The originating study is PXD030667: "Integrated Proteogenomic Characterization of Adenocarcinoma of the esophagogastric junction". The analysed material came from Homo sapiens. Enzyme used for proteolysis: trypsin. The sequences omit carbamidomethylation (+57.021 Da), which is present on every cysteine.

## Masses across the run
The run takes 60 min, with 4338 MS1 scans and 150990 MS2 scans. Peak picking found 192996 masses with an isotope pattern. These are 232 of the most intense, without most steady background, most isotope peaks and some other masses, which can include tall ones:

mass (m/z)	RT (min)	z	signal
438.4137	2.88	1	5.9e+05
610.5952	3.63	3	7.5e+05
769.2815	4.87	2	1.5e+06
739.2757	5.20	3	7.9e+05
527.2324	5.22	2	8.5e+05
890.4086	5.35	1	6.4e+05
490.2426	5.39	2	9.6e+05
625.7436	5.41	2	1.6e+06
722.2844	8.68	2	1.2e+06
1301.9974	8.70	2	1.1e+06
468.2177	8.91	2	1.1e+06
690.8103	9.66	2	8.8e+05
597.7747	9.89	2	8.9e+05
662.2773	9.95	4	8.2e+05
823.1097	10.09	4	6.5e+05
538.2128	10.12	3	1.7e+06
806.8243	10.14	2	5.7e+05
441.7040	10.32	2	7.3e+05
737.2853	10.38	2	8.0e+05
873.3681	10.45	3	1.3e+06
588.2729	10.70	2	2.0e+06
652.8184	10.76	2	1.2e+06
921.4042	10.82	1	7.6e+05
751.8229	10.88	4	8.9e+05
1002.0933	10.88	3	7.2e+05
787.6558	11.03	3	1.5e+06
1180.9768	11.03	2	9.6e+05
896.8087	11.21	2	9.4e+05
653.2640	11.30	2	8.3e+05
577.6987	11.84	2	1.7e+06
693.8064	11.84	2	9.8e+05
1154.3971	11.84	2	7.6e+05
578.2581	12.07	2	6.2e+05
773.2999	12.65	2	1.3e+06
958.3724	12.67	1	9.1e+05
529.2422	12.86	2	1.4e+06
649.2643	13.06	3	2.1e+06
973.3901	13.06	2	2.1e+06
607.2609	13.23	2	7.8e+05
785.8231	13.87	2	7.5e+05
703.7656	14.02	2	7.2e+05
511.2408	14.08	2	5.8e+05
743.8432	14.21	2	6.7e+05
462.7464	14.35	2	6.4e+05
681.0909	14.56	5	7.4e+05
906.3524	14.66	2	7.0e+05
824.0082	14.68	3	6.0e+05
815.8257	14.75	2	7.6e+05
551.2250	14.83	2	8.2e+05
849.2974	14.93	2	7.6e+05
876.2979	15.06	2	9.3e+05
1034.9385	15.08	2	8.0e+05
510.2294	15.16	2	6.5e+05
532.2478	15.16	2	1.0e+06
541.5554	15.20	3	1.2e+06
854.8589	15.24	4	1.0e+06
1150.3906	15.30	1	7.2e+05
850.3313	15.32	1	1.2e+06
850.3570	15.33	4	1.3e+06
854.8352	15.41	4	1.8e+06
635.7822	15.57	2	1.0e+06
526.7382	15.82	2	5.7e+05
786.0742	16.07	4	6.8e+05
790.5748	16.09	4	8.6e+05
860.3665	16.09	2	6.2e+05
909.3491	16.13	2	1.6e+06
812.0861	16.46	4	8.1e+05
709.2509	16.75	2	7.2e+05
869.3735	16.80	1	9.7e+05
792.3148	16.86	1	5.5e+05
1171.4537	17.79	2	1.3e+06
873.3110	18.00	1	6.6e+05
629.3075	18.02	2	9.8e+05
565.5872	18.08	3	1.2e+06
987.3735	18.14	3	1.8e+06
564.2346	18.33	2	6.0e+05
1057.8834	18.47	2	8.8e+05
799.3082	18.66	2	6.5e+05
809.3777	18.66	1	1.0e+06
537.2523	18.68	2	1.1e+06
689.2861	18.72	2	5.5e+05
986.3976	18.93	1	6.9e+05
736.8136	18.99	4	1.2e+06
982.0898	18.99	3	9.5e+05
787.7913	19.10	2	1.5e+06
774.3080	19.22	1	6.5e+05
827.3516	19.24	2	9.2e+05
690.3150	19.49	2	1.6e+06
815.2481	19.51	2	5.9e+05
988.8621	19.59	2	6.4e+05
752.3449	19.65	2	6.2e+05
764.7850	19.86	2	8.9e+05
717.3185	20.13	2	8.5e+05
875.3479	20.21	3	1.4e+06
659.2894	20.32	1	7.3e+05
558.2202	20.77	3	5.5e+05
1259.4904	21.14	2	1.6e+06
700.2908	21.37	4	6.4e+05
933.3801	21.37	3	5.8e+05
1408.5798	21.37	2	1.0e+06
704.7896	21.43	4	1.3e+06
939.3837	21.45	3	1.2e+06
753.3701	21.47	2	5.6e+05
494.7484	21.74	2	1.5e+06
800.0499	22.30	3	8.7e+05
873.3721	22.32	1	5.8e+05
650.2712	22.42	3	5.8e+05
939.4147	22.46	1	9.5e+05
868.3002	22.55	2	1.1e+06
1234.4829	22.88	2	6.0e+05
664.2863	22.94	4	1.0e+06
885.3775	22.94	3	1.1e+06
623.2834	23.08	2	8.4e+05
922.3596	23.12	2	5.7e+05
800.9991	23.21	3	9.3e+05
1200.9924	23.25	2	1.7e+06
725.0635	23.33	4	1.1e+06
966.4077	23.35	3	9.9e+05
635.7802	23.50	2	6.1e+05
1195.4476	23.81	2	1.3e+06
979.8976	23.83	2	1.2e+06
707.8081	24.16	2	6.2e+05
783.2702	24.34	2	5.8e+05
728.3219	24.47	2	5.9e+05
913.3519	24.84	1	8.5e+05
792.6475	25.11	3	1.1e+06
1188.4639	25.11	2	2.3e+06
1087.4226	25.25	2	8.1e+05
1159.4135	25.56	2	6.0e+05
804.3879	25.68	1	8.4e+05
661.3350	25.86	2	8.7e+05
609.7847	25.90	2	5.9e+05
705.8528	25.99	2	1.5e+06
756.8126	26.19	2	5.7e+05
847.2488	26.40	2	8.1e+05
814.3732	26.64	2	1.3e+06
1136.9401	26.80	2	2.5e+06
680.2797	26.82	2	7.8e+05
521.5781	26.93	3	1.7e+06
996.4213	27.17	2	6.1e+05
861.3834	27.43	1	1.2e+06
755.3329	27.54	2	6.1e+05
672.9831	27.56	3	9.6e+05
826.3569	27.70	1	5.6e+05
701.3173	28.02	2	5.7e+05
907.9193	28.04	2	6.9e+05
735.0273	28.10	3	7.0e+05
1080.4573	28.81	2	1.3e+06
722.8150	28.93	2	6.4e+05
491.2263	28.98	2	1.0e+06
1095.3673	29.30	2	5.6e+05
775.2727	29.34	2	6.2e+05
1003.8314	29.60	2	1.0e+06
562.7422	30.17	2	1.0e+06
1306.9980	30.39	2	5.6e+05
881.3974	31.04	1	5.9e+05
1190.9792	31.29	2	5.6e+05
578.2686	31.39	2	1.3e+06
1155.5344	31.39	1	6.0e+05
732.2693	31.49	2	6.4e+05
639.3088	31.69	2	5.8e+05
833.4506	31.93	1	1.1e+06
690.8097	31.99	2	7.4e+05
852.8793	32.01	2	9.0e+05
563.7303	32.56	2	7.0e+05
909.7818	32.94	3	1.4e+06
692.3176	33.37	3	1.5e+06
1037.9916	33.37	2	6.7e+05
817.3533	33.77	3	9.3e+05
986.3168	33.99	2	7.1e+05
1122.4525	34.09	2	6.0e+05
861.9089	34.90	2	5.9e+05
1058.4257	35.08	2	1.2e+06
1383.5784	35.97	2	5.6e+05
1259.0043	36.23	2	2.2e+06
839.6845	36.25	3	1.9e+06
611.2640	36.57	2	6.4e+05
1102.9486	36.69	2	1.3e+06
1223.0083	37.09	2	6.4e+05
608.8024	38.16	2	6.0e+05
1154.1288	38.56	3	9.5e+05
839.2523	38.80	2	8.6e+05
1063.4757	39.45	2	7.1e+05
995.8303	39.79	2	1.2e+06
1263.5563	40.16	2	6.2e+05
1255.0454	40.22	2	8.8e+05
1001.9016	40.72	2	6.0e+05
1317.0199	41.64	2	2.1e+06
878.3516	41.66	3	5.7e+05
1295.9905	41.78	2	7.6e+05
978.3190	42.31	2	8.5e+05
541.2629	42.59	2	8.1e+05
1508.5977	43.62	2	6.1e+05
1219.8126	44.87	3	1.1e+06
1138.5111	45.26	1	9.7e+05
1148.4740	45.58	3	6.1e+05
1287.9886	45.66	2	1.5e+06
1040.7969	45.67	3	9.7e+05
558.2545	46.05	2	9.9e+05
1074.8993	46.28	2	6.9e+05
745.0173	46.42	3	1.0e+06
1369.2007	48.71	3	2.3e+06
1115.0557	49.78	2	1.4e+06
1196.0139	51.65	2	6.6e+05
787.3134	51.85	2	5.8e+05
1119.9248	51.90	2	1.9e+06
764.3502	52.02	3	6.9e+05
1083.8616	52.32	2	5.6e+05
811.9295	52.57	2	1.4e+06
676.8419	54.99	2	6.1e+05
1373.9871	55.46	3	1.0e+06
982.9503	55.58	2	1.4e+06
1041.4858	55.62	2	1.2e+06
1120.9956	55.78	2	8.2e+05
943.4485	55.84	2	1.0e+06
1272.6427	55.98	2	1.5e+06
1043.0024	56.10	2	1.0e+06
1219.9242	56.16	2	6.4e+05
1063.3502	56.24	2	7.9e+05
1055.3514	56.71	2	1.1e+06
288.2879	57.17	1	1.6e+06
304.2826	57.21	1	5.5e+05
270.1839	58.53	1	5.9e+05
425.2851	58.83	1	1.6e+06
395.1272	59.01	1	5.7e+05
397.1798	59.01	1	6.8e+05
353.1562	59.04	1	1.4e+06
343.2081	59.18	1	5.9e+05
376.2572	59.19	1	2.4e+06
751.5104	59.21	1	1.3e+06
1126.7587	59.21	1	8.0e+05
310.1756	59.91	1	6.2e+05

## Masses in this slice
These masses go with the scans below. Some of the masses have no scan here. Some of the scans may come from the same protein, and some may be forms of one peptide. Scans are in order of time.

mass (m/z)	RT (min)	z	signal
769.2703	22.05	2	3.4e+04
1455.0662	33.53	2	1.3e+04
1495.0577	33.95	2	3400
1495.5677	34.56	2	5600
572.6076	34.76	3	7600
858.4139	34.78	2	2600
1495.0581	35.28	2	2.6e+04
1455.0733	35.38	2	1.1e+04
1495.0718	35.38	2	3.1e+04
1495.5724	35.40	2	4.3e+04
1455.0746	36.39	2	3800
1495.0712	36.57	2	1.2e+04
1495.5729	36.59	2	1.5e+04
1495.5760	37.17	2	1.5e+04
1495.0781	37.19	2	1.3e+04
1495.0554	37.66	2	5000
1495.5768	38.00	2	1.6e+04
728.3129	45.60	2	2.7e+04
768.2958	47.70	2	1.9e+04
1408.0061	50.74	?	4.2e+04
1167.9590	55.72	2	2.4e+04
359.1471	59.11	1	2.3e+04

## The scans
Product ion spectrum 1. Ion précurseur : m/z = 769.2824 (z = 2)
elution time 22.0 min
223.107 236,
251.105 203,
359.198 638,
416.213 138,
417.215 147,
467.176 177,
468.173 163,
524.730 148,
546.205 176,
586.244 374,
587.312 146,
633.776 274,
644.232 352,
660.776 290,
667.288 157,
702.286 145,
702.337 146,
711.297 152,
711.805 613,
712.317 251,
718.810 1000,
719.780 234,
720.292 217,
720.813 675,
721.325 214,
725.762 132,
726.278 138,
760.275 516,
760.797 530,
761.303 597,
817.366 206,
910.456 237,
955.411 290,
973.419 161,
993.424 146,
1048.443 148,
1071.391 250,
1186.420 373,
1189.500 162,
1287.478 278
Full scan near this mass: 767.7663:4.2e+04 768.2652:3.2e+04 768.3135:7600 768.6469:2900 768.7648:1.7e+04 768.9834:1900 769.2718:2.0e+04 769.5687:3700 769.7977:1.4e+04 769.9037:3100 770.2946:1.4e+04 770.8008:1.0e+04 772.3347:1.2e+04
Peak annotations: 359.198: y(3) +SPR; 587.312: y(5) +EV; 702.337: y(6) +D; 817.366: y(7) +D; 1071.391: y(9) +SS(ph); 1186.420: y(10) +D; 1287.478: y(11) +T; 644.232: y(11)++; 725.762: y(12)++ +Y; 251.105: b(2) +SY; 467.176: b(4) +TD; 973.419: y(9)-H3PO4; 1189.500: y(11)-H3PO4; 223.107: a(2); 720.292: p-H3PO4++; 760.275: p-H2O++
Ranked matches:
#1 SYTDSS(ph)DDEVSPR, 0.70
#2 SYTDS(ph)SDDEVSPR, 0.30
Protein: S-adenosylhomocysteine hydrolase-like protein 1 (AHCYL1, O43865)

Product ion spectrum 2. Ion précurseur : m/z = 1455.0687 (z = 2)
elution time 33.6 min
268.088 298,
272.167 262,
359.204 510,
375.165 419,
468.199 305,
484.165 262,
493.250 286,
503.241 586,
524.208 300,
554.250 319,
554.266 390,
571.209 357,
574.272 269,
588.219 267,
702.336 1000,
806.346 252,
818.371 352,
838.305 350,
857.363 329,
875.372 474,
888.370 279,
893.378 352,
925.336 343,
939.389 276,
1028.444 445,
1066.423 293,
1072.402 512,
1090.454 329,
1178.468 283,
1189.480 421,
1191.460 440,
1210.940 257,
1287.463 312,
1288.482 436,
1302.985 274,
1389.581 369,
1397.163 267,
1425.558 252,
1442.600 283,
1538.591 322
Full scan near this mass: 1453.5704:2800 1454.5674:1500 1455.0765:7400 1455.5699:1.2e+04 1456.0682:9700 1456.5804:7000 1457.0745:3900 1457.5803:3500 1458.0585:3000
Peak annotations: 272.167: y(2) +PR; 359.204: y(3) +S; 702.336: y(6) +DEV; 1287.463: y(11); 503.241: b(5); 806.346: b(8) +STD; 893.378: b(9) +S; 1189.480: y(11)-H3PO4; 1302.985: y(24)-NH3++; 875.372: b(9)-H2O
Ranked matches:
#1 SISQSSTDSYSSAASYTDS(ph)SDDEVSPR, 0.65
#2 SISQSSTDSYSSAASYTDSS(ph)DDEVSPR, 0.20
Protein: S-adenosylhomocysteine hydrolase-like protein 1 (AHCYL1, O43865)

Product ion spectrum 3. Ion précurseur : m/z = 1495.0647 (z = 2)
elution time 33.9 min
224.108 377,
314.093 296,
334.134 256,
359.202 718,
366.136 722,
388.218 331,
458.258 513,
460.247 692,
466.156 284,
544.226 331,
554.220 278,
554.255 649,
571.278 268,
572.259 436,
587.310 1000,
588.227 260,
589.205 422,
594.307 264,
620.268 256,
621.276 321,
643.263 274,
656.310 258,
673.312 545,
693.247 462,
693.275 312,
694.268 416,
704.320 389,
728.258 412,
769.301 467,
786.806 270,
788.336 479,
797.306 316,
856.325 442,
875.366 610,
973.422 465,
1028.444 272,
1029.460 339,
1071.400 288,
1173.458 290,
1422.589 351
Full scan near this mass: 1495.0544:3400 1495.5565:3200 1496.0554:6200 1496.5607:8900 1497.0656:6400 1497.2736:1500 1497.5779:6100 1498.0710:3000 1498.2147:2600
Peak annotations: 359.202: y(3) +SPR; 587.310: y(5) +EV; 1071.400: y(9); 769.301: y(13)++; 973.422: y(9)-H3PO4; 572.259: b(6)-H3PO4; 673.312: b(7)-H3PO4; 788.336: b(8)-H3PO4; 875.366: b(9)-H3PO4
Ranked matches:
#1 S(ph)ISQSSTDSYSSAASYTDSS(ph)DDEVSPR, 0.30
#2 S(ph)ISQSSTDSYSSAASYTDS(ph)SDDEVSPR, 0.15
#3 SISQSSTDSYSSAAS(ph)YTDSS(ph)DDEVSPR, 0.05
Protein: S-adenosylhomocysteine hydrolase-like protein 1 (AHCYL1, O43865), if the peptide is right

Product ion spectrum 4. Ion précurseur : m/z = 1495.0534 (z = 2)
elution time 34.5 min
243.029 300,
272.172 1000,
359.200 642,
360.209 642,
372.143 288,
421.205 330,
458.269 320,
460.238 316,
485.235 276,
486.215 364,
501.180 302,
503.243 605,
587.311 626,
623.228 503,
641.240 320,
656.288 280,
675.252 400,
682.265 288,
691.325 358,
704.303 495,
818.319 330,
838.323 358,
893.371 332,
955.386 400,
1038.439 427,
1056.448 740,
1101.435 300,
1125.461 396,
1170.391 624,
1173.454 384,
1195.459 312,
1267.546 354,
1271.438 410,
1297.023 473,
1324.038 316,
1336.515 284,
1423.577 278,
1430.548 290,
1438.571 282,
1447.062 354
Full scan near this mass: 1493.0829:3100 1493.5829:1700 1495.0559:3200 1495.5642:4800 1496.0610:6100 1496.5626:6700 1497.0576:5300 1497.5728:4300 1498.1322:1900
Peak annotations: 272.172: y(2) +PR; 359.200: y(3) +S; 458.269: y(4) +V; 587.311: y(5) +E; 503.243: b(5); 691.325: b(7) +ST; 893.371: b(9) +DS; 1056.448: b(10) +Y; 485.235: b(5)-H2O; 486.215: b(5)-NH3; 1038.439: b(10)-H2O; 1125.461: b(11)-H2O
Ranked matches:
#1 SISQSSTDSYSSAASYTDS(ph)S(ph)DDEVSPR, 0.10
#2 SISQSSTDSYSSAAS(ph)YTDS(ph)SDDEVSPR, 0.10
#3 SISQSSTDSYSSAAS(ph)YTDSS(ph)DDEVSPR, 0.10
#4 SISQSSTDSYSSAASYT(ph)DSS(ph)DDEVSPR, 0.10
Protein: S-adenosylhomocysteine hydrolase-like protein 1 (AHCYL1, O43865), if the peptide is right

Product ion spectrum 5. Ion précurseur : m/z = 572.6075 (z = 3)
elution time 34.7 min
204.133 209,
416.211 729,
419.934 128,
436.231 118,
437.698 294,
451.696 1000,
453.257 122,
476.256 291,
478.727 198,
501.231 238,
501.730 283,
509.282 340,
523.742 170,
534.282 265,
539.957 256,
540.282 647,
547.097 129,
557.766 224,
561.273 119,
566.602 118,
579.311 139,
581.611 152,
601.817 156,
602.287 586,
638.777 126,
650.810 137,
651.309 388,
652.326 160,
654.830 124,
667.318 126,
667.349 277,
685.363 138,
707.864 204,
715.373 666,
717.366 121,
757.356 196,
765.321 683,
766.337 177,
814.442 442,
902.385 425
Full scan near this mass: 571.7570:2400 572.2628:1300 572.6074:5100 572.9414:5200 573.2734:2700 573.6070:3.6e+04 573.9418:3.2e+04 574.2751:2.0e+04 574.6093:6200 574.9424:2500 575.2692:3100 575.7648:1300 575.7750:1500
Peak annotations: 204.133: y(2) +GK; 416.211: y(4) +PD; 602.287: y(5) +W; 715.373: y(6) +I; 814.442: y(7) +V; 476.256: y(8)++ +H; 765.321: b(6); 902.385: b(7) +H; 451.696: b(7)++; 501.231: b(8)++ +V; 557.766: b(9)++ +I; 650.810: b(10)++ +W; 453.257: b(4)-H3PO4; 667.349: b(6)-H3PO4; 601.817: b(10)-H3PO4++; 707.864: b(12)-H3PO4++; 539.957: p-H3PO4+++; 566.602: p-H2O+++; 501.730: b(8)++ iso1
Ranked matches:
#1 VRS(ph)QVDHVIWPDGK, 0.99
Protein: S-adenosylhomocysteine hydrolase-like protein 1 (AHCYL1, O43865) (or a close relative)

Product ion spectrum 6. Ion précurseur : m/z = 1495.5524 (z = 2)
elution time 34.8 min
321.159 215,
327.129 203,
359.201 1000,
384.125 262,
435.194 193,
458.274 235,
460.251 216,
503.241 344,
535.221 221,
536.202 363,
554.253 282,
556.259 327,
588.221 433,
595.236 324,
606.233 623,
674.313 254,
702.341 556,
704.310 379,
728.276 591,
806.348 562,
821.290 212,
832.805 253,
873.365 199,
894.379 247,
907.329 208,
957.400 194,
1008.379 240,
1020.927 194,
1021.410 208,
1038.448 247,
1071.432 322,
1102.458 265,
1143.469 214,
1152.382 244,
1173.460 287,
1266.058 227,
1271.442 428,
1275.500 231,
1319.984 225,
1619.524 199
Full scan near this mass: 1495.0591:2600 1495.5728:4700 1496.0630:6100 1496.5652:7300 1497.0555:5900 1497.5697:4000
Peak annotations: 359.201: y(3) +SPR; 458.274: y(4) +V; 702.341: y(6) +DE; 503.241: b(5); 806.348: b(8) +STD; 1143.469: b(11) +SYS; 1038.448: b(10)-H2O
Ranked matches:
#1 SISQSSTDSYSSAAS(ph)YTDS(ph)SDDEVSPR at M+1, 0.15
#2 SISQSSTDSYSS(ph)AASYTDS(ph)SDDEVSPR at M+1, 0.05
#3 SISQSSTDSYSSAAS(ph)YTDSS(ph)DDEVSPR at M+1, 0.05
Protein: S-adenosylhomocysteine hydrolase-like protein 1 (AHCYL1, O43865), if the peptide is right

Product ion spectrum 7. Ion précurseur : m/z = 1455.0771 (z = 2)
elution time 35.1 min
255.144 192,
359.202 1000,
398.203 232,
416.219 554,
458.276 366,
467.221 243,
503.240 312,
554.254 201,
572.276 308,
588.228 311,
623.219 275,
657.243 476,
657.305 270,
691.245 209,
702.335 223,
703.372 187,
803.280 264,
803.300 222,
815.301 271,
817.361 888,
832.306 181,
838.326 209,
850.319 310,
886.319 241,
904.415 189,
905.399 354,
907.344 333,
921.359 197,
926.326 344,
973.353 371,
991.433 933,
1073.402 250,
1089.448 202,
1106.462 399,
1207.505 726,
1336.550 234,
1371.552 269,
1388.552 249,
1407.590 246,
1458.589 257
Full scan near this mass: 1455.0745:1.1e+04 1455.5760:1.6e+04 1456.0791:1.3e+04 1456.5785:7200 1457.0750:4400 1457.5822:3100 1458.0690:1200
Peak annotations: 359.202: y(3) +SPR; 458.276: y(4) +V; 702.335: y(6) +DE; 817.361: y(7) +D; 904.415: y(8) +S; 991.433: y(9) +S; 1106.462: y(10) +D; 1207.505: y(11) +T; 416.219: b(4); 503.240: b(5) +S; 255.144: y(2)-NH3; 1089.448: y(10)-NH3; 398.203: b(4)-H2O; 572.276: b(6)-H2O
Ranked matches:
#1 SISQSSTDSYSSAAS(ph)YTDSSDDEVSPR, 0.40
#2 SISQSS(ph)TDSYSSAASYTDSSDDEVSPR, 0.15
#3 SISQSSTDSYSS(ph)AASYTDSSDDEVSPR, 0.10
#4 SISQSSTDSYS(ph)SAASYTDSSDDEVSPR, 0.05
Protein: S-adenosylhomocysteine hydrolase-like protein 1 (AHCYL1, O43865), if the peptide is right

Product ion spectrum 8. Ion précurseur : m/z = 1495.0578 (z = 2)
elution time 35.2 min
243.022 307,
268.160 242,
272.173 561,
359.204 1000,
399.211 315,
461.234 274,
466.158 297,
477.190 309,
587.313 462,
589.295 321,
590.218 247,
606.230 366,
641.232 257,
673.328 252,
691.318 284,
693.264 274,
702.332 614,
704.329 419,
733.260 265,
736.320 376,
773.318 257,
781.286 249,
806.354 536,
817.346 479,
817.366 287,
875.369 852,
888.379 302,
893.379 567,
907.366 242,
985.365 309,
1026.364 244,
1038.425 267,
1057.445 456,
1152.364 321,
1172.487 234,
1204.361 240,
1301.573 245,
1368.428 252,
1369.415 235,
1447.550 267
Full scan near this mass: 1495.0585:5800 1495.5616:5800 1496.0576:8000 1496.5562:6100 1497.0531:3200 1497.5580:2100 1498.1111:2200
Peak annotations: 272.173: y(2) +PR; 359.204: y(3) +S; 587.313: y(5) +EV; 702.332: y(6) +D; 817.366: y(7) +D; 691.318: b(7); 806.354: b(8) +D; 893.379: b(9) +S; 1301.573: b(13); 673.328: b(7)-H2O; 875.369: b(9)-H2O; 1038.425: b(10)-H2O
Ranked matches:
#1 SISQSSTDSYSSAAS(ph)YTDS(ph)SDDEVSPR, 0.15
#2 SISQSSTDSYSSAAS(ph)YTDSS(ph)DDEVSPR, 0.10
#3 SISQSSTDSYS(ph)SAASYTDS(ph)SDDEVSPR, 0.05
#4 SISQSSTDSYSSAASYT(ph)DS(ph)SDDEVSPR, 0.05
Protein: S-adenosylhomocysteine hydrolase-like protein 1 (AHCYL1, O43865), if the peptide is right

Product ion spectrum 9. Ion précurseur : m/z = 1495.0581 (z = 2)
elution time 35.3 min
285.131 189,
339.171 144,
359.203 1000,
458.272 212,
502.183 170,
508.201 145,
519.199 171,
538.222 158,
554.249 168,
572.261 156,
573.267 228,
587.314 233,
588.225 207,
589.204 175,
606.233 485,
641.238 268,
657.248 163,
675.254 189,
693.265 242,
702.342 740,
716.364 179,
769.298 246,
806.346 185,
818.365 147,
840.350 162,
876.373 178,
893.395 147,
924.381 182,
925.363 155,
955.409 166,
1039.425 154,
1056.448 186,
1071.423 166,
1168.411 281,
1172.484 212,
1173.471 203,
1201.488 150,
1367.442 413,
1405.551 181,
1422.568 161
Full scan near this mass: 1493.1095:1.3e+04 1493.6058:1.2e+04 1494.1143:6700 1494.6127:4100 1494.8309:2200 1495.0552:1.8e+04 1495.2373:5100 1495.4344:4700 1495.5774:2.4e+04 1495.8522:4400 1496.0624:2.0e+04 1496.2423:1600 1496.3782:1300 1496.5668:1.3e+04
Peak annotations: 359.203: y(3) +SPR; 458.272: y(4) +V; 587.314: y(5) +E; 702.342: y(6) +D; 1367.442: y(11); 806.346: b(8); 1056.448: b(10) +SY; 1168.411: y(10)-H3PO4; 1039.425: b(10)-NH3
Ranked matches:
#1 SISQSSTDSYSSAASYTDS(ph)S(ph)DDEVSPR, 0.50
#2 SISQSSTDSYSSAAS(ph)YTDS(ph)SDDEVSPR, 0.05
Protein: S-adenosylhomocysteine hydrolase-like protein 1 (AHCYL1, O43865), if the peptide is right

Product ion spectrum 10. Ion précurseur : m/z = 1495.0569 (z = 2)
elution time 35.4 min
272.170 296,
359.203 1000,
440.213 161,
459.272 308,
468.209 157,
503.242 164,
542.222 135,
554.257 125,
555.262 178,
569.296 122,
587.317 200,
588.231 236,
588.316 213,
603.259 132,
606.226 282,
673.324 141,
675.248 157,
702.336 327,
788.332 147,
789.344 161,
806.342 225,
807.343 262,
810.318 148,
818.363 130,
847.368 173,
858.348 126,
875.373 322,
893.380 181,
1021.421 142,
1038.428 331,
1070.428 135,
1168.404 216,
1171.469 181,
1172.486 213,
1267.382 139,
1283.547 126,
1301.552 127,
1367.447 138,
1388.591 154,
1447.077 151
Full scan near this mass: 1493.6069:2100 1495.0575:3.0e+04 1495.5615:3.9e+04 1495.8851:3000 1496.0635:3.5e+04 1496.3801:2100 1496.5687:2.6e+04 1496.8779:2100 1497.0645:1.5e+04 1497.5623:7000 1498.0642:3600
Peak annotations: 272.170: y(2) +PR; 359.203: y(3) +S; 587.317: y(5) +EV; 702.336: y(6) +D; 1367.447: y(11); 503.242: b(5); 806.342: b(8) +STD; 893.380: b(9) +S; 1301.552: b(13); 569.296: y(5)-H2O; 1168.404: y(10)-H3PO4; 673.324: b(7)-H2O; 788.332: b(8)-H2O; 875.373: b(9)-H2O; 1038.428: b(10)-H2O; 1283.547: b(13)-H2O
Ranked matches:
#1 SISQSSTDSYSSAASYTDS(ph)S(ph)DDEVSPR, 0.25
#2 SISQSSTDSYSSAAS(ph)YTDS(ph)SDDEVSPR, 0.05
#3 SISQSSTDSYSS(ph)AASYTDS(ph)SDDEVSPR, 0.05
#4 SISQSSTDSYS(ph)SAASYTDS(ph)SDDEVSPR, 0.05
Protein: S-adenosylhomocysteine hydrolase-like protein 1 (AHCYL1, O43865), if the peptide is right

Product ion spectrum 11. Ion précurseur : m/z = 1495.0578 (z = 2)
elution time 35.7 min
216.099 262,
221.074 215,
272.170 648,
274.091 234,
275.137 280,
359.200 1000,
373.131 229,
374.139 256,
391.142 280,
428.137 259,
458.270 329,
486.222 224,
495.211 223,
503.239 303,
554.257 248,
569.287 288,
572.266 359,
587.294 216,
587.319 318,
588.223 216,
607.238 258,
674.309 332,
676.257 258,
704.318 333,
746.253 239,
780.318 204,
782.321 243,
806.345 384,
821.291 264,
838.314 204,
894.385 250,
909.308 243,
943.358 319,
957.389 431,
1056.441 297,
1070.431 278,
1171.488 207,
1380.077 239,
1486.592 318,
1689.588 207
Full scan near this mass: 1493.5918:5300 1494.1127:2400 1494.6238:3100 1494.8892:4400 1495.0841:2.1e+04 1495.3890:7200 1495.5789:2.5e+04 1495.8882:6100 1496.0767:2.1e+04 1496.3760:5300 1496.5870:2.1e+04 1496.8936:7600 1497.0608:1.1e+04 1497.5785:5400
Peak annotations: 272.170: y(2) +PR; 359.200: y(3) +S; 458.270: y(4) +V; 587.319: y(5) +E; 503.239: b(5); 806.345: b(8) +STD; 1056.441: b(10) +SY; 486.222: b(5)-NH3; 572.266: b(6)-H2O; 391.142: internal SSTD
Ranked matches:
#1 SISQSSTDSYSSAAS(ph)YTDSS(ph)DDEVSPR, 0.15
#2 SISQSSTDSYSS(ph)AASYTDSS(ph)DDEVSPR, 0.10
#3 SISQSSTDSYSSAAS(ph)YTDS(ph)SDDEVSPR, 0.10
#4 SISQSSTDSYSSAASYTDS(ph)S(ph)DDEVSPR, 0.05
Protein: S-adenosylhomocysteine hydrolase-like protein 1 (AHCYL1, O43865), if the peptide is right

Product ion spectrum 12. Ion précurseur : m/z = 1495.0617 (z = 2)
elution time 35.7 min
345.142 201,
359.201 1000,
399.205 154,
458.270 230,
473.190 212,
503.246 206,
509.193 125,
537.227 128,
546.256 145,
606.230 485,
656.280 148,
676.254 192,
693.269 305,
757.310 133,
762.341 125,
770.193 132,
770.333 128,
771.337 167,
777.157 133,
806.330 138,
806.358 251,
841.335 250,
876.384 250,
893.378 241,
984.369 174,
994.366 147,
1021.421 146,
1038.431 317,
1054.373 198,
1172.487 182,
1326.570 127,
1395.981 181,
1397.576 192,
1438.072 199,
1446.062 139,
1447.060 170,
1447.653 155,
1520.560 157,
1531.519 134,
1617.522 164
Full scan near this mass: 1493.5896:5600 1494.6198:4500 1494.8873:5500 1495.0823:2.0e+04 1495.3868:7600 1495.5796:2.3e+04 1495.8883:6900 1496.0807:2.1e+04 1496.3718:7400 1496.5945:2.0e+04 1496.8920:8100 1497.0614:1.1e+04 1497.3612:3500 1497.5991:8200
Peak annotations: 359.201: y(3) +SPR; 458.270: y(4) +V; 984.369: y(8); 1617.522: y(13); 503.246: b(5); 806.358: b(8) +STD; 893.378: b(9) +S; 1038.431: b(10)-H2O; 1446.062: p-H3PO4++
Ranked matches:
#1 SISQSSTDSYSSAASYTDS(ph)S(ph)DDEVSPR, 0.15
#2 SISQSSTDSYSSAAS(ph)YTDSS(ph)DDEVSPR, 0.10
#3 SISQSSTDSYSSAASYT(ph)DSS(ph)DDEVSPR, 0.10
#4 SISQSSTDSYSSAASY(ph)TDSS(ph)DDEVSPR, 0.05
Protein: S-adenosylhomocysteine hydrolase-like protein 1 (AHCYL1, O43865), if the peptide is right

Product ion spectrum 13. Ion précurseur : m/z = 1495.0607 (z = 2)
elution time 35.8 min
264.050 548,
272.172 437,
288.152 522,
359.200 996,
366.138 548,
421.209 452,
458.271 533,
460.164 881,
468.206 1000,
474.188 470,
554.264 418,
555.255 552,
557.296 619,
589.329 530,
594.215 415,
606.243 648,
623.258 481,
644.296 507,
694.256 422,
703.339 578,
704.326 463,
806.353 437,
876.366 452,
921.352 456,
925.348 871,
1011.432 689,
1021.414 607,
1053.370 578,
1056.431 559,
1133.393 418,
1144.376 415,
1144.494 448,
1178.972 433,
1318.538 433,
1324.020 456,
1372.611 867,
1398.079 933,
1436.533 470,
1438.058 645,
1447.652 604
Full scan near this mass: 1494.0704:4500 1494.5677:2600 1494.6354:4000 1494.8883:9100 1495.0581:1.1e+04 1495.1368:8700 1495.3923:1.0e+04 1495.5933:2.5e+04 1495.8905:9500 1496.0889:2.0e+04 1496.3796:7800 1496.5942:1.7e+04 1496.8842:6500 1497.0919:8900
Peak annotations: 272.172: y(2) +PR; 359.200: y(3) +S; 458.271: y(4) +V; 288.152: b(3) +SIS; 806.353: b(8); 1056.431: b(10) +SY; 1372.611: b(14); 1053.370: y(9)-H3PO4; 876.366: b(9)-NH3
Ranked matches:
#1 SISQSSTDSYSSAASYTDS(ph)S(ph)DDEVSPR, 0.25
#2 SISQSSTDSYSSAAS(ph)YTDS(ph)SDDEVSPR, 0.05
#3 SISQSSTDSYSSAAS(ph)YTDSS(ph)DDEVSPR, 0.05
#4 SISQSSTDSYSSAASYT(ph)DSS(ph)DDEVSPR, 0.05
Protein: S-adenosylhomocysteine hydrolase-like protein 1 (AHCYL1, O43865), if the peptide is right

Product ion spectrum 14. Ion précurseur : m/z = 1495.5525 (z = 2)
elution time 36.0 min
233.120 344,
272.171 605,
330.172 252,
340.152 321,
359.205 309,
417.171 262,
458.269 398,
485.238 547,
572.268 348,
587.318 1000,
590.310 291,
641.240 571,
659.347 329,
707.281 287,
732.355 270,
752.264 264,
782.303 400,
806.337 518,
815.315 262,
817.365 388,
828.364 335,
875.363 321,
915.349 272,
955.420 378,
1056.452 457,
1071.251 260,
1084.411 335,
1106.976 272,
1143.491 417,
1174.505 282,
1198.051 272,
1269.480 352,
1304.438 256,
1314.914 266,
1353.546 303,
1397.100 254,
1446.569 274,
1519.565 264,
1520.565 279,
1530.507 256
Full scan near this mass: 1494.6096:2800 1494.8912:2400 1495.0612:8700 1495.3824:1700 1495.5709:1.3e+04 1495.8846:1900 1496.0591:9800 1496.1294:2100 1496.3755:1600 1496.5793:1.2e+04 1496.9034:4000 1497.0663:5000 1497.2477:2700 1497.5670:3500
Peak annotations: 272.171: y(2) +PR; 359.205: y(3) +S; 458.269: y(4) +V; 587.318: y(5) +E; 817.365: y(7) +DD; 1530.507: y(12); 806.337: b(8); 1056.452: b(10) +SY; 1143.491: b(11) +S; 1269.480: y(11)-H3PO4; 1519.565: y(13)-H3PO4; 485.238: b(5)-H2O; 572.268: b(6)-H2O; 875.363: b(9)-H2O; 1520.565: y(13)-H3PO4 iso1
Ranked matches:
#1 SISQSSTDSYSSAASYTDS(ph)S(ph)DDEVSPR at M+1, 0.55
#2 SISQSSTDSYSSAASYT(ph)DSS(ph)DDEVSPR at M+1, 0.20
#3 SISQSSTDSYSSAASYT(ph)DS(ph)SDDEVSPR at M+1, 0.05
Protein: S-adenosylhomocysteine hydrolase-like protein 1 (AHCYL1, O43865)

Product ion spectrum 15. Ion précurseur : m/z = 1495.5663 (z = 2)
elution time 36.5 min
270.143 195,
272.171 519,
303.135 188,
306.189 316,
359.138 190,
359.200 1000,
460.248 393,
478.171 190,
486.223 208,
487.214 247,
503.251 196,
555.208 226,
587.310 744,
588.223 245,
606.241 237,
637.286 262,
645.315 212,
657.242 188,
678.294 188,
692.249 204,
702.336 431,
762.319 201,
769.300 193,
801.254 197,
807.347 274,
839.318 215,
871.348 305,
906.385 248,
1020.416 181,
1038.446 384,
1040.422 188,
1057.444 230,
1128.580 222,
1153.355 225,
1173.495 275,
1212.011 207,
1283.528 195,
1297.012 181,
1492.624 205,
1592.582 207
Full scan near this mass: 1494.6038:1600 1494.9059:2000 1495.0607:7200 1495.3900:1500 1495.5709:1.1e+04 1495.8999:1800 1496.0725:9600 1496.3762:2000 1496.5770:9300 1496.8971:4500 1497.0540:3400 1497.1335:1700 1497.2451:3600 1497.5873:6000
Peak annotations: nothing assigned
Ranked matches: not identified

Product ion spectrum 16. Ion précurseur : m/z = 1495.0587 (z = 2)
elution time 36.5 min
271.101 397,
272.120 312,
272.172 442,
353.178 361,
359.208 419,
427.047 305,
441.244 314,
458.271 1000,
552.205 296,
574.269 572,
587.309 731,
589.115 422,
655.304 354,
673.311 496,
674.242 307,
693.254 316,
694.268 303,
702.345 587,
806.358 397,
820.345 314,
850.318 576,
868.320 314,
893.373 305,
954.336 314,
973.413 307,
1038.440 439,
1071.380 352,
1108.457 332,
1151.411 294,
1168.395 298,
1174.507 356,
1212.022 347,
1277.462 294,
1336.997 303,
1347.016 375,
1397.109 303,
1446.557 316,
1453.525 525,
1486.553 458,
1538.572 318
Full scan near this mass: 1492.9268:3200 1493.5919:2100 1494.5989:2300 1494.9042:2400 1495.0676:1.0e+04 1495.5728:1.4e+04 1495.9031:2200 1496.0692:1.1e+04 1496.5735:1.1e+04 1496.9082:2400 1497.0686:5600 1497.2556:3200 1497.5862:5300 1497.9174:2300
Peak annotations: 272.172: y(2) +PR; 359.208: y(3) +S; 458.271: y(4) +V; 587.309: y(5) +E; 702.345: y(6) +D; 1071.380: y(9) +S(ph)SD; 806.358: b(8); 893.373: b(9) +S; 441.244: y(4)-NH3; 973.413: y(9)-H3PO4; 1168.395: y(10)-H2O; 673.311: b(7)-H2O; 1038.440: b(10)-H2O; 1486.553: p-NH3++
Ranked matches:
#1 SISQSSTDSYSSAAS(ph)YTDS(ph)SDDEVSPR, 0.20
#2 SISQSSTDSYSSAAS(ph)YTDSS(ph)DDEVSPR, 0.10
#3 SISQSSTDSYSS(ph)AASYTDS(ph)SDDEVSPR, 0.10
#4 SISQSSTDSYSSAASY(ph)TDS(ph)SDDEVSPR, 0.05
Protein: S-adenosylhomocysteine hydrolase-like protein 1 (AHCYL1, O43865), if the peptide is right

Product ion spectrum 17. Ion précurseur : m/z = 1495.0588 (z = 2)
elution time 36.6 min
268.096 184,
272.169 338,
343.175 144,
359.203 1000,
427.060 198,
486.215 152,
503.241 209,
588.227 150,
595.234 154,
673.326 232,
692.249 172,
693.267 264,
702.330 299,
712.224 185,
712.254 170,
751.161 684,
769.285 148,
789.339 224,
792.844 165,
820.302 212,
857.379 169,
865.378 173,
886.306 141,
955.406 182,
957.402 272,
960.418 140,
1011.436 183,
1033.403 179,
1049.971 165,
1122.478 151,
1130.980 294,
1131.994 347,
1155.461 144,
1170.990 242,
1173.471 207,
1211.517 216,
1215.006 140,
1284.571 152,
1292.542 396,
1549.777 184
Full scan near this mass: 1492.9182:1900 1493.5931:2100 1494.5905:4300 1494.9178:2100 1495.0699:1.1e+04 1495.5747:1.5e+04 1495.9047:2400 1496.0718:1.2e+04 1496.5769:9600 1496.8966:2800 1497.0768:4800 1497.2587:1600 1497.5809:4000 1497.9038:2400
Peak annotations: nothing assigned
Ranked matches: unknown

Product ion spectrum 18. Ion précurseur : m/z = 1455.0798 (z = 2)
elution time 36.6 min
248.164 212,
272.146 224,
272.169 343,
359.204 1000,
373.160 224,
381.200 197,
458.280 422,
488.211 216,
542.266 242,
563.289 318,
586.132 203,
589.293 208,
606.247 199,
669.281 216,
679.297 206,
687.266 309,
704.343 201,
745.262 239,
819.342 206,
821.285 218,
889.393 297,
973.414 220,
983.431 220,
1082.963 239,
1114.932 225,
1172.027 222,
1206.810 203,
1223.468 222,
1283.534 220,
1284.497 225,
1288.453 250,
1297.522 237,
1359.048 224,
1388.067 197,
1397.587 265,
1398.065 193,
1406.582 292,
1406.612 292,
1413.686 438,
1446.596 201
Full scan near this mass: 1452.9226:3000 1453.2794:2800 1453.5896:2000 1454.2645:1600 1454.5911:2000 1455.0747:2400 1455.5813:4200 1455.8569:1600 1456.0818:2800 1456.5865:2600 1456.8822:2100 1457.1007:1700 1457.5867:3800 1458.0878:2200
Peak annotations: 272.169: y(2) +PR; 359.204: y(3) +S; 458.280: y(4) +V; 973.414: y(9)-H3PO4; 1283.534: b(13)-H2O; 1284.497: b(13)-NH3
Ranked matches:
#1 SISQSSTDSYSSAASYTDSS(ph)DDEVSPR, 0.30
#2 SISQSSTDSYSSAASYTDS(ph)SDDEVSPR, 0.20
Protein: S-adenosylhomocysteine hydrolase-like protein 1 (AHCYL1, O43865), if the peptide is right

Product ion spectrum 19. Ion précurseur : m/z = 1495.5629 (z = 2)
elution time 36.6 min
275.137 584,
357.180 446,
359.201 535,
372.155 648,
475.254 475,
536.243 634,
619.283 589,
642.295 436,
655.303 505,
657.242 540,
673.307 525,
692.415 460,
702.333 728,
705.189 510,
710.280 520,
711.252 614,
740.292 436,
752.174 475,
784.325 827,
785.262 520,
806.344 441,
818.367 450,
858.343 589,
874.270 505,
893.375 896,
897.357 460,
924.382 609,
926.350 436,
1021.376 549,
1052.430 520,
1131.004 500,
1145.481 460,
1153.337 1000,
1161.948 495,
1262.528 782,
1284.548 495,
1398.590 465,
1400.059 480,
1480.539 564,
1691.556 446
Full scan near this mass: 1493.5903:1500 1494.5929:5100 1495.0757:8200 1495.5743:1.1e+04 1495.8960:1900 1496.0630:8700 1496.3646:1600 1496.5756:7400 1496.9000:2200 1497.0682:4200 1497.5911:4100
Peak annotations: nothing assigned
Ranked matches: not identified

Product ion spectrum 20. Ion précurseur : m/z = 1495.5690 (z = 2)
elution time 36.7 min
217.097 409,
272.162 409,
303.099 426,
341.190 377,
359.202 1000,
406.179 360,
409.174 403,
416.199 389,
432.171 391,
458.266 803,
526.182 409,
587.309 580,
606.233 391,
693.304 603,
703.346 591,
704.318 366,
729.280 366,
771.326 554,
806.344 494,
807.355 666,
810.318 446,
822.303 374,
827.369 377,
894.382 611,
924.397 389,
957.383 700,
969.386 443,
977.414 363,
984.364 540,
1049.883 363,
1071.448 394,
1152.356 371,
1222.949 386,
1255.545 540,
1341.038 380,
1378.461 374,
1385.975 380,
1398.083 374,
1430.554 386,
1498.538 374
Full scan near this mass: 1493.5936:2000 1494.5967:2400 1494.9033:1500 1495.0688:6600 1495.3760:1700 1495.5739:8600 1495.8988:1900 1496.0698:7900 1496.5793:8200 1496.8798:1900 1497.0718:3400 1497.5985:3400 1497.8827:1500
Peak annotations: 359.202: y(3) +SPR; 458.266: y(4) +V; 587.309: y(5) +E; 984.364: y(8) +S(ph)DD; 806.344: b(8); 341.190: y(3)-H2O; 1385.975: y(25)-H2O++
Ranked matches:
#1 SISQSSTDSYSSAASYTDS(ph)S(ph)DDEVSPR at M+1, 0.05
#2 SISQSSTDSYSSAAS(ph)YTDS(ph)SDDEVSPR at M+1, 0.05
#3 SISQSSTDSYSSAAS(ph)YTDSS(ph)DDEVSPR at M+1, 0.05
#4 SISQSSTDSYSSAASYT(ph)DSS(ph)DDEVSPR at M+1, 0.05
Protein: S-adenosylhomocysteine hydrolase-like protein 1 (AHCYL1, O43865), if the peptide is right

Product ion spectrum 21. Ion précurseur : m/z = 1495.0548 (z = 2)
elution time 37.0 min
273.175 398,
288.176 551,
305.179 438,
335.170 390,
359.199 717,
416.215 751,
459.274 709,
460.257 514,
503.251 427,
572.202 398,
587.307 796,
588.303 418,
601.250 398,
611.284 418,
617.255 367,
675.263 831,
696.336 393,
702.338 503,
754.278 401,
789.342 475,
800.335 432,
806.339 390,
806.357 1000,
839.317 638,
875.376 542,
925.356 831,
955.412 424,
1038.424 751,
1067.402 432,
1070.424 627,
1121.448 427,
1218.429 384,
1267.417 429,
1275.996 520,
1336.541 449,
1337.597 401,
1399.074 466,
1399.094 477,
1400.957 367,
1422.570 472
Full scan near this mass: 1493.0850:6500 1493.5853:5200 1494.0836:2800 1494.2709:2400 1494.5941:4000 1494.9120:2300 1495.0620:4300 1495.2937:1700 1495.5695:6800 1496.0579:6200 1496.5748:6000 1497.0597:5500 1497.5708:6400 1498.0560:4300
Peak annotations: nothing assigned
Ranked matches: none found

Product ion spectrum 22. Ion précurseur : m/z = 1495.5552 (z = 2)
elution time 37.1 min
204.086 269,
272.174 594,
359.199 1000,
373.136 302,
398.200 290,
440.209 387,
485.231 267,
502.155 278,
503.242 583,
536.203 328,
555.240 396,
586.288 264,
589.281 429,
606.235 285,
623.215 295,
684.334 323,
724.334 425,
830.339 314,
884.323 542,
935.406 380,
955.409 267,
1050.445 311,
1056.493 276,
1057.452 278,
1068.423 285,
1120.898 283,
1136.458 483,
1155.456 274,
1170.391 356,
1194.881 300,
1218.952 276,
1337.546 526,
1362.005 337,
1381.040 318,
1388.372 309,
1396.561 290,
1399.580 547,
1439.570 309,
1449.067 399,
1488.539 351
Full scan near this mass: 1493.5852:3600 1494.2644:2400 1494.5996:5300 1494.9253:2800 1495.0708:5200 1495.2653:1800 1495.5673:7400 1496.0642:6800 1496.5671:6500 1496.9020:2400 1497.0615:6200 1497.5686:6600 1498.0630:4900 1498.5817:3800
Peak annotations: nothing assigned
Ranked matches: unknown

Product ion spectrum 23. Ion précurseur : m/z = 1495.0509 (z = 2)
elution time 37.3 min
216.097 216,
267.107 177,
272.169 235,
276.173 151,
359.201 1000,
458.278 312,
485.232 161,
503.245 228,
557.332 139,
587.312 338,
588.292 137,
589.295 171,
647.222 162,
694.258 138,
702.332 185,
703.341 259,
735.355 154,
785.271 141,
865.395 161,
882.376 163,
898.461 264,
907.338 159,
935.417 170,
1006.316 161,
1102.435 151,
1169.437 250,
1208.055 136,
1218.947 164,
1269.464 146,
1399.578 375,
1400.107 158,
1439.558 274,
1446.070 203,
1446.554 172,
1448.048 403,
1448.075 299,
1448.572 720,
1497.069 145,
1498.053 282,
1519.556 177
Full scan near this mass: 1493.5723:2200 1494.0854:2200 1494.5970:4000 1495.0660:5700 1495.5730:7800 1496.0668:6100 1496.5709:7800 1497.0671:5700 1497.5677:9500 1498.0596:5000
Peak annotations: 272.169: y(2) +PR; 359.201: y(3) +S; 458.278: y(4) +V; 587.312: y(5) +E; 702.332: y(6) +D; 503.245: b(5); 1269.464: y(11)-H3PO4; 1519.556: y(13)-H3PO4; 485.232: b(5)-H2O; 1446.070: p-H3PO4++
Ranked matches:
#1 SISQSSTDSYSSAASYTDS(ph)S(ph)DDEVSPR, 0.30
#2 SISQSSTDSYSSAASYT(ph)DS(ph)SDDEVSPR, 0.15
#3 SISQSSTDSYSSAASYT(ph)DSS(ph)DDEVSPR, 0.15
#4 SISQSSTDSYSSAAS(ph)YTDS(ph)SDDEVSPR, 0.05
Protein: S-adenosylhomocysteine hydrolase-like protein 1 (AHCYL1, O43865), if the peptide is right

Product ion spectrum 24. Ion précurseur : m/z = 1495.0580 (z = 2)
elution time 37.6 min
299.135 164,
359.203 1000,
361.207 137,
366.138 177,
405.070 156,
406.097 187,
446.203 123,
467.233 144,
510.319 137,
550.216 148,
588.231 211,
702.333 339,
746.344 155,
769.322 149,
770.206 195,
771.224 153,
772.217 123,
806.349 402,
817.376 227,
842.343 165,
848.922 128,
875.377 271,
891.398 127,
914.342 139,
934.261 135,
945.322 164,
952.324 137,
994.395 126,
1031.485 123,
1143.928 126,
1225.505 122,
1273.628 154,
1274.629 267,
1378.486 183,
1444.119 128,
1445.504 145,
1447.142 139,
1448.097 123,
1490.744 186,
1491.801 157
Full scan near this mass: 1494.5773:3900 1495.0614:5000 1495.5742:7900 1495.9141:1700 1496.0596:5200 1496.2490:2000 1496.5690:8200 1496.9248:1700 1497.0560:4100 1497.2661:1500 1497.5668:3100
Peak annotations: nothing assigned
Ranked matches: not identified

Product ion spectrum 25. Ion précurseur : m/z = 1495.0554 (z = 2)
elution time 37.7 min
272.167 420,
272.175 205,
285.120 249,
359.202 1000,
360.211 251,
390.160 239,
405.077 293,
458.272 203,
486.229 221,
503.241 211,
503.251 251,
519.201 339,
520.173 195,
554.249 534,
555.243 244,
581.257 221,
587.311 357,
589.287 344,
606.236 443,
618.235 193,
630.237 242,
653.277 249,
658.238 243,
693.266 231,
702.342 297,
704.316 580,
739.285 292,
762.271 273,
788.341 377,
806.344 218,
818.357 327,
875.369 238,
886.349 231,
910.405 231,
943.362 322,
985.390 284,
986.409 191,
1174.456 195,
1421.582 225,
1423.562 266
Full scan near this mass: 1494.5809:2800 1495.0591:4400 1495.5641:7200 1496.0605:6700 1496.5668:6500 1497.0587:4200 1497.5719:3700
Peak annotations: 272.175: y(2) +PR; 359.202: y(3) +S; 458.272: y(4) +V; 587.311: y(5) +E; 702.342: y(6) +D; 503.241: b(5); 806.344: b(8) +STD; 788.341: b(8)-H2O; 875.369: b(9)-H2O; 390.160: internal SQSS
Ranked matches:
#1 SISQSSTDSYSSAAS(ph)YTDS(ph)SDDEVSPR, 0.10
#2 SISQSSTDSYSSAAS(ph)YTDSS(ph)DDEVSPR, 0.10
#3 SISQSSTDSYSS(ph)AASYTDS(ph)SDDEVSPR, 0.05
#4 SISQSSTDSYS(ph)SAASYTDS(ph)SDDEVSPR, 0.05
Protein: S-adenosylhomocysteine hydrolase-like protein 1 (AHCYL1, O43865), if the peptide is right

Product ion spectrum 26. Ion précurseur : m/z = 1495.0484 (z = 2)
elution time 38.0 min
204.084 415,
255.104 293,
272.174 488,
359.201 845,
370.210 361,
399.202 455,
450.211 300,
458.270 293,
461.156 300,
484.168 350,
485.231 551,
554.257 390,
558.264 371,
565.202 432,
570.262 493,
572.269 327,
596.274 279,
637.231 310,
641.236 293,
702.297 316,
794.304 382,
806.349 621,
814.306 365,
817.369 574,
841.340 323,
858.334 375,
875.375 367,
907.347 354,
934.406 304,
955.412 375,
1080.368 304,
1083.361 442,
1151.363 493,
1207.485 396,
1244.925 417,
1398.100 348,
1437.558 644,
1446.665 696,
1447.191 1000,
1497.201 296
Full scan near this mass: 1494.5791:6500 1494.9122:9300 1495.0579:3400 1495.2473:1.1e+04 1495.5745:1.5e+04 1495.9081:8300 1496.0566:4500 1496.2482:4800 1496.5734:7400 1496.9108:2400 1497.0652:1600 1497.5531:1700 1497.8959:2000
Peak annotations: nothing assigned
Ranked matches: no reliable match

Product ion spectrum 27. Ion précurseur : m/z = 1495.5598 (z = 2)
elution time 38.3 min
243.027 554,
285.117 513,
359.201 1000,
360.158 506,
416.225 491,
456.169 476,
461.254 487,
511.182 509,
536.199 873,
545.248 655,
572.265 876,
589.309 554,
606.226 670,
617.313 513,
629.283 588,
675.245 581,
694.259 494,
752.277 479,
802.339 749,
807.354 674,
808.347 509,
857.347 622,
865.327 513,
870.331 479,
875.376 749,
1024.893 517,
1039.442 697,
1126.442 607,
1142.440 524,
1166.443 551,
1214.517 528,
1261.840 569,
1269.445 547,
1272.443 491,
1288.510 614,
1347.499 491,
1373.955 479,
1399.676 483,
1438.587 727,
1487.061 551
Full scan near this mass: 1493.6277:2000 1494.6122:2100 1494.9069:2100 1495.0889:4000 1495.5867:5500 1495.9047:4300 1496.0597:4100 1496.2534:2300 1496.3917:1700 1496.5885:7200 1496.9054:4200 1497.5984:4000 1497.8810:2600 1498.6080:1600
Peak annotations: 359.201: y(3) +SPR; 1269.445: y(11)-H2O; 572.265: b(6)-H3PO4; 875.376: b(9)-H3PO4
Ranked matches:
#1 S(ph)ISQSSTDSYSSAASYTDS(ph)SDDEVSPR at M+1, 0.10
#2 SISQSSTDSYSSAASYTDS(ph)S(ph)DDEVSPR at M+1, 0.10
#3 S(ph)ISQSSTDSYSSAASYTDSS(ph)DDEVSPR at M+1, 0.10
Protein: S-adenosylhomocysteine hydrolase-like protein 1 (AHCYL1, O43865), if the peptide is right

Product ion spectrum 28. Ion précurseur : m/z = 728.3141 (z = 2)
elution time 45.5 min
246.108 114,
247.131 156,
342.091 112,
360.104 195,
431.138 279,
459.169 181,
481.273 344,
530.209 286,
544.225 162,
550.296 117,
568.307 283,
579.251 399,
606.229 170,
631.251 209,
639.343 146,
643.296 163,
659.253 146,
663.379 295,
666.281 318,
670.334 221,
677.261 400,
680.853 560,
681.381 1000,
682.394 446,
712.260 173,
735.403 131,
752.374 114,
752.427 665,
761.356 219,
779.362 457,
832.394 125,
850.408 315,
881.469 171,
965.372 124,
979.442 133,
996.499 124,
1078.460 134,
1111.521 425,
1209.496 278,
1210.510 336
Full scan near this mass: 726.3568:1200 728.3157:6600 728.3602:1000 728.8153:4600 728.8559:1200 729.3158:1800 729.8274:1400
Peak annotations: 247.131: y(2) +VE; 606.229: y(5) +EDD; 677.261: y(6) +A; 579.251: b(5); 666.281: b(6) +S; 779.362: b(7) +L; 850.408: b(8) +A; 979.442: b(9) +E; 1209.496: b(11) +DD; 459.169: y(4)-H2O; 659.253: y(6)-H2O; 481.273: b(5)-H3PO4; 568.307: b(6)-H3PO4; 681.381: b(7)-H3PO4; 761.356: b(7)-H2O; 752.427: b(8)-H3PO4; 832.394: b(8)-H2O; 881.469: b(9)-H3PO4; 996.499: b(10)-H3PO4; 1111.521: b(11)-H3PO4; 342.091: internal EDD-H2O; 360.104: internal EDD; 431.138: internal AEDD; 1210.510: b(11) iso1
Ranked matches:
#1 IVS(ph)AQSLAEDDVE, 0.98
Protein: Mitochondrial import receptor subunit TOM20 homolog (TOMM20, Q15388)

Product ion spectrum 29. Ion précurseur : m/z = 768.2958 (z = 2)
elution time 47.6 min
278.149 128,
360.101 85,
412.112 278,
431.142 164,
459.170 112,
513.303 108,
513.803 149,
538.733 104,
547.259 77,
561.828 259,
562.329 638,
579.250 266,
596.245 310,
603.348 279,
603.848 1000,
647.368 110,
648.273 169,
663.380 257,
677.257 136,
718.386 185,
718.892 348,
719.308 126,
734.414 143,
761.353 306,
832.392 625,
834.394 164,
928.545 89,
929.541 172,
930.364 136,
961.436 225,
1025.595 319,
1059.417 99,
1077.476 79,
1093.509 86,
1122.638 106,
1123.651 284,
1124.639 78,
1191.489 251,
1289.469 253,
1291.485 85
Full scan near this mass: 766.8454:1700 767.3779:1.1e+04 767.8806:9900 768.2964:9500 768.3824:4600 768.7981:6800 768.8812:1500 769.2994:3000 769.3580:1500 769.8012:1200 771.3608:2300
Against scan 28, the neutral mass is about 79.96 Da heavier. Shared peaks include scan 28's b(5) and y(6). Shifted by that mass: that scan's b(8) to 930.364, b(9) to 1059.417, b(11) to 1289.469.
Peak annotations: 677.257: y(6); 579.250: b(5); 930.364: b(8) +S(ph)LA; 1059.417: b(9) +E; 1289.469: b(11) +DD; 459.170: y(4)-H2O; 648.273: b(6)-H3PO4; 761.353: b(7)-H3PO4; 832.392: b(8)-H3PO4; 961.436: b(9)-H3PO4; 1191.489: b(11)-H3PO4; 719.308: p-H3PO4++; 360.101: internal EDD
Ranked matches:
#1 IVS(ph)AQS(ph)LAEDDVE, 0.99
Protein: Mitochondrial import receptor subunit TOM20 homolog (TOMM20, Q15388)

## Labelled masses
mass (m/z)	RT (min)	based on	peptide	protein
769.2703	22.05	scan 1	SYTDSS(ph)DDEVSPR (site uncertain)	AHCYL1
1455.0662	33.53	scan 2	SISQSSTDSYSSAASYTDS(ph)SDDEVSPR (site uncertain)	AHCYL1
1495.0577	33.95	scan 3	S(ph)ISQSSTDSYSSAASYTDSS(ph)DDEVSPR (only a guess)	AHCYL1, if the peptide is right
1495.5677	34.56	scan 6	SISQSSTDSYSSAAS(ph)YTDS(ph)SDDEVSPR at M+1 (only a guess)	AHCYL1, if the peptide is right
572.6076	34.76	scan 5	VRS(ph)QVDHVIWPDGK	AHCYL1 (or a close relative)
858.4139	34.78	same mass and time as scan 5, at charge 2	VRS(ph)QVDHVIWPDGK	AHCYL1 (or a close relative)
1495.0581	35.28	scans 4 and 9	SISQSSTDSYSSAASYTDS(ph)S(ph)DDEVSPR (uncertain)	AHCYL1, if the peptide is right
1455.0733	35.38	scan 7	SISQSSTDSYSSAAS(ph)YTDSSDDEVSPR (only a guess)	AHCYL1, if the peptide is right
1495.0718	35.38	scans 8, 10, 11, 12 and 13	SISQSSTDSYSSAASYTDS(ph)S(ph)DDEVSPR (only a guess)	AHCYL1, if the peptide is right
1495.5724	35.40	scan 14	SISQSSTDSYSSAASYTDS(ph)S(ph)DDEVSPR at M+1 (site uncertain)	AHCYL1
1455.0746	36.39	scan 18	SISQSSTDSYSSAASYTDSS(ph)DDEVSPR (only a guess)	AHCYL1, if the peptide is right
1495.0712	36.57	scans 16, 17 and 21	SISQSSTDSYSSAAS(ph)YTDS(ph)SDDEVSPR (only a guess)	AHCYL1, if the peptide is right
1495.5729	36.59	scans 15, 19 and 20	SISQSSTDSYSSAASYTDS(ph)S(ph)DDEVSPR at M+1 (only a guess)	AHCYL1, if the peptide is right
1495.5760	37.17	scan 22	not assigned	-
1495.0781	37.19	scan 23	SISQSSTDSYSSAASYTDS(ph)S(ph)DDEVSPR (only a guess)	AHCYL1, if the peptide is right
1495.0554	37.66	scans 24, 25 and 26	SISQSSTDSYSSAAS(ph)YTDS(ph)SDDEVSPR (only a guess)	AHCYL1, if the peptide is right
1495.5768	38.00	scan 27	S(ph)ISQSSTDSYSSAASYTDS(ph)SDDEVSPR at M+1 (only a guess)	AHCYL1, if the peptide is right
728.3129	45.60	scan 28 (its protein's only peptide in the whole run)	IVS(ph)AQSLAEDDVE	TOMM20 (rests on one peptide)
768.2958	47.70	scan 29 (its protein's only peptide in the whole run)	IVS(ph)AQS(ph)LAEDDVE	TOMM20 (rests on one peptide)
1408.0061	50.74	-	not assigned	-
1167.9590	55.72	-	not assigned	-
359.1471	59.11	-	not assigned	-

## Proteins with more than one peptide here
- Scans 1, 2, 5 and 14: 3 peptides of S-adenosylhomocysteine hydrolase-like protein 1 (AHCYL1, O43865). These scans cover residues 66-92 and 419-432 of its 530 residues. 1 of the peptides could also come from a close relative. Scans 3, 4, 6, 7, 8, 9, 10, 11, 12, 13, 16, 18, 20, 23, 25 and 27 may belong here too.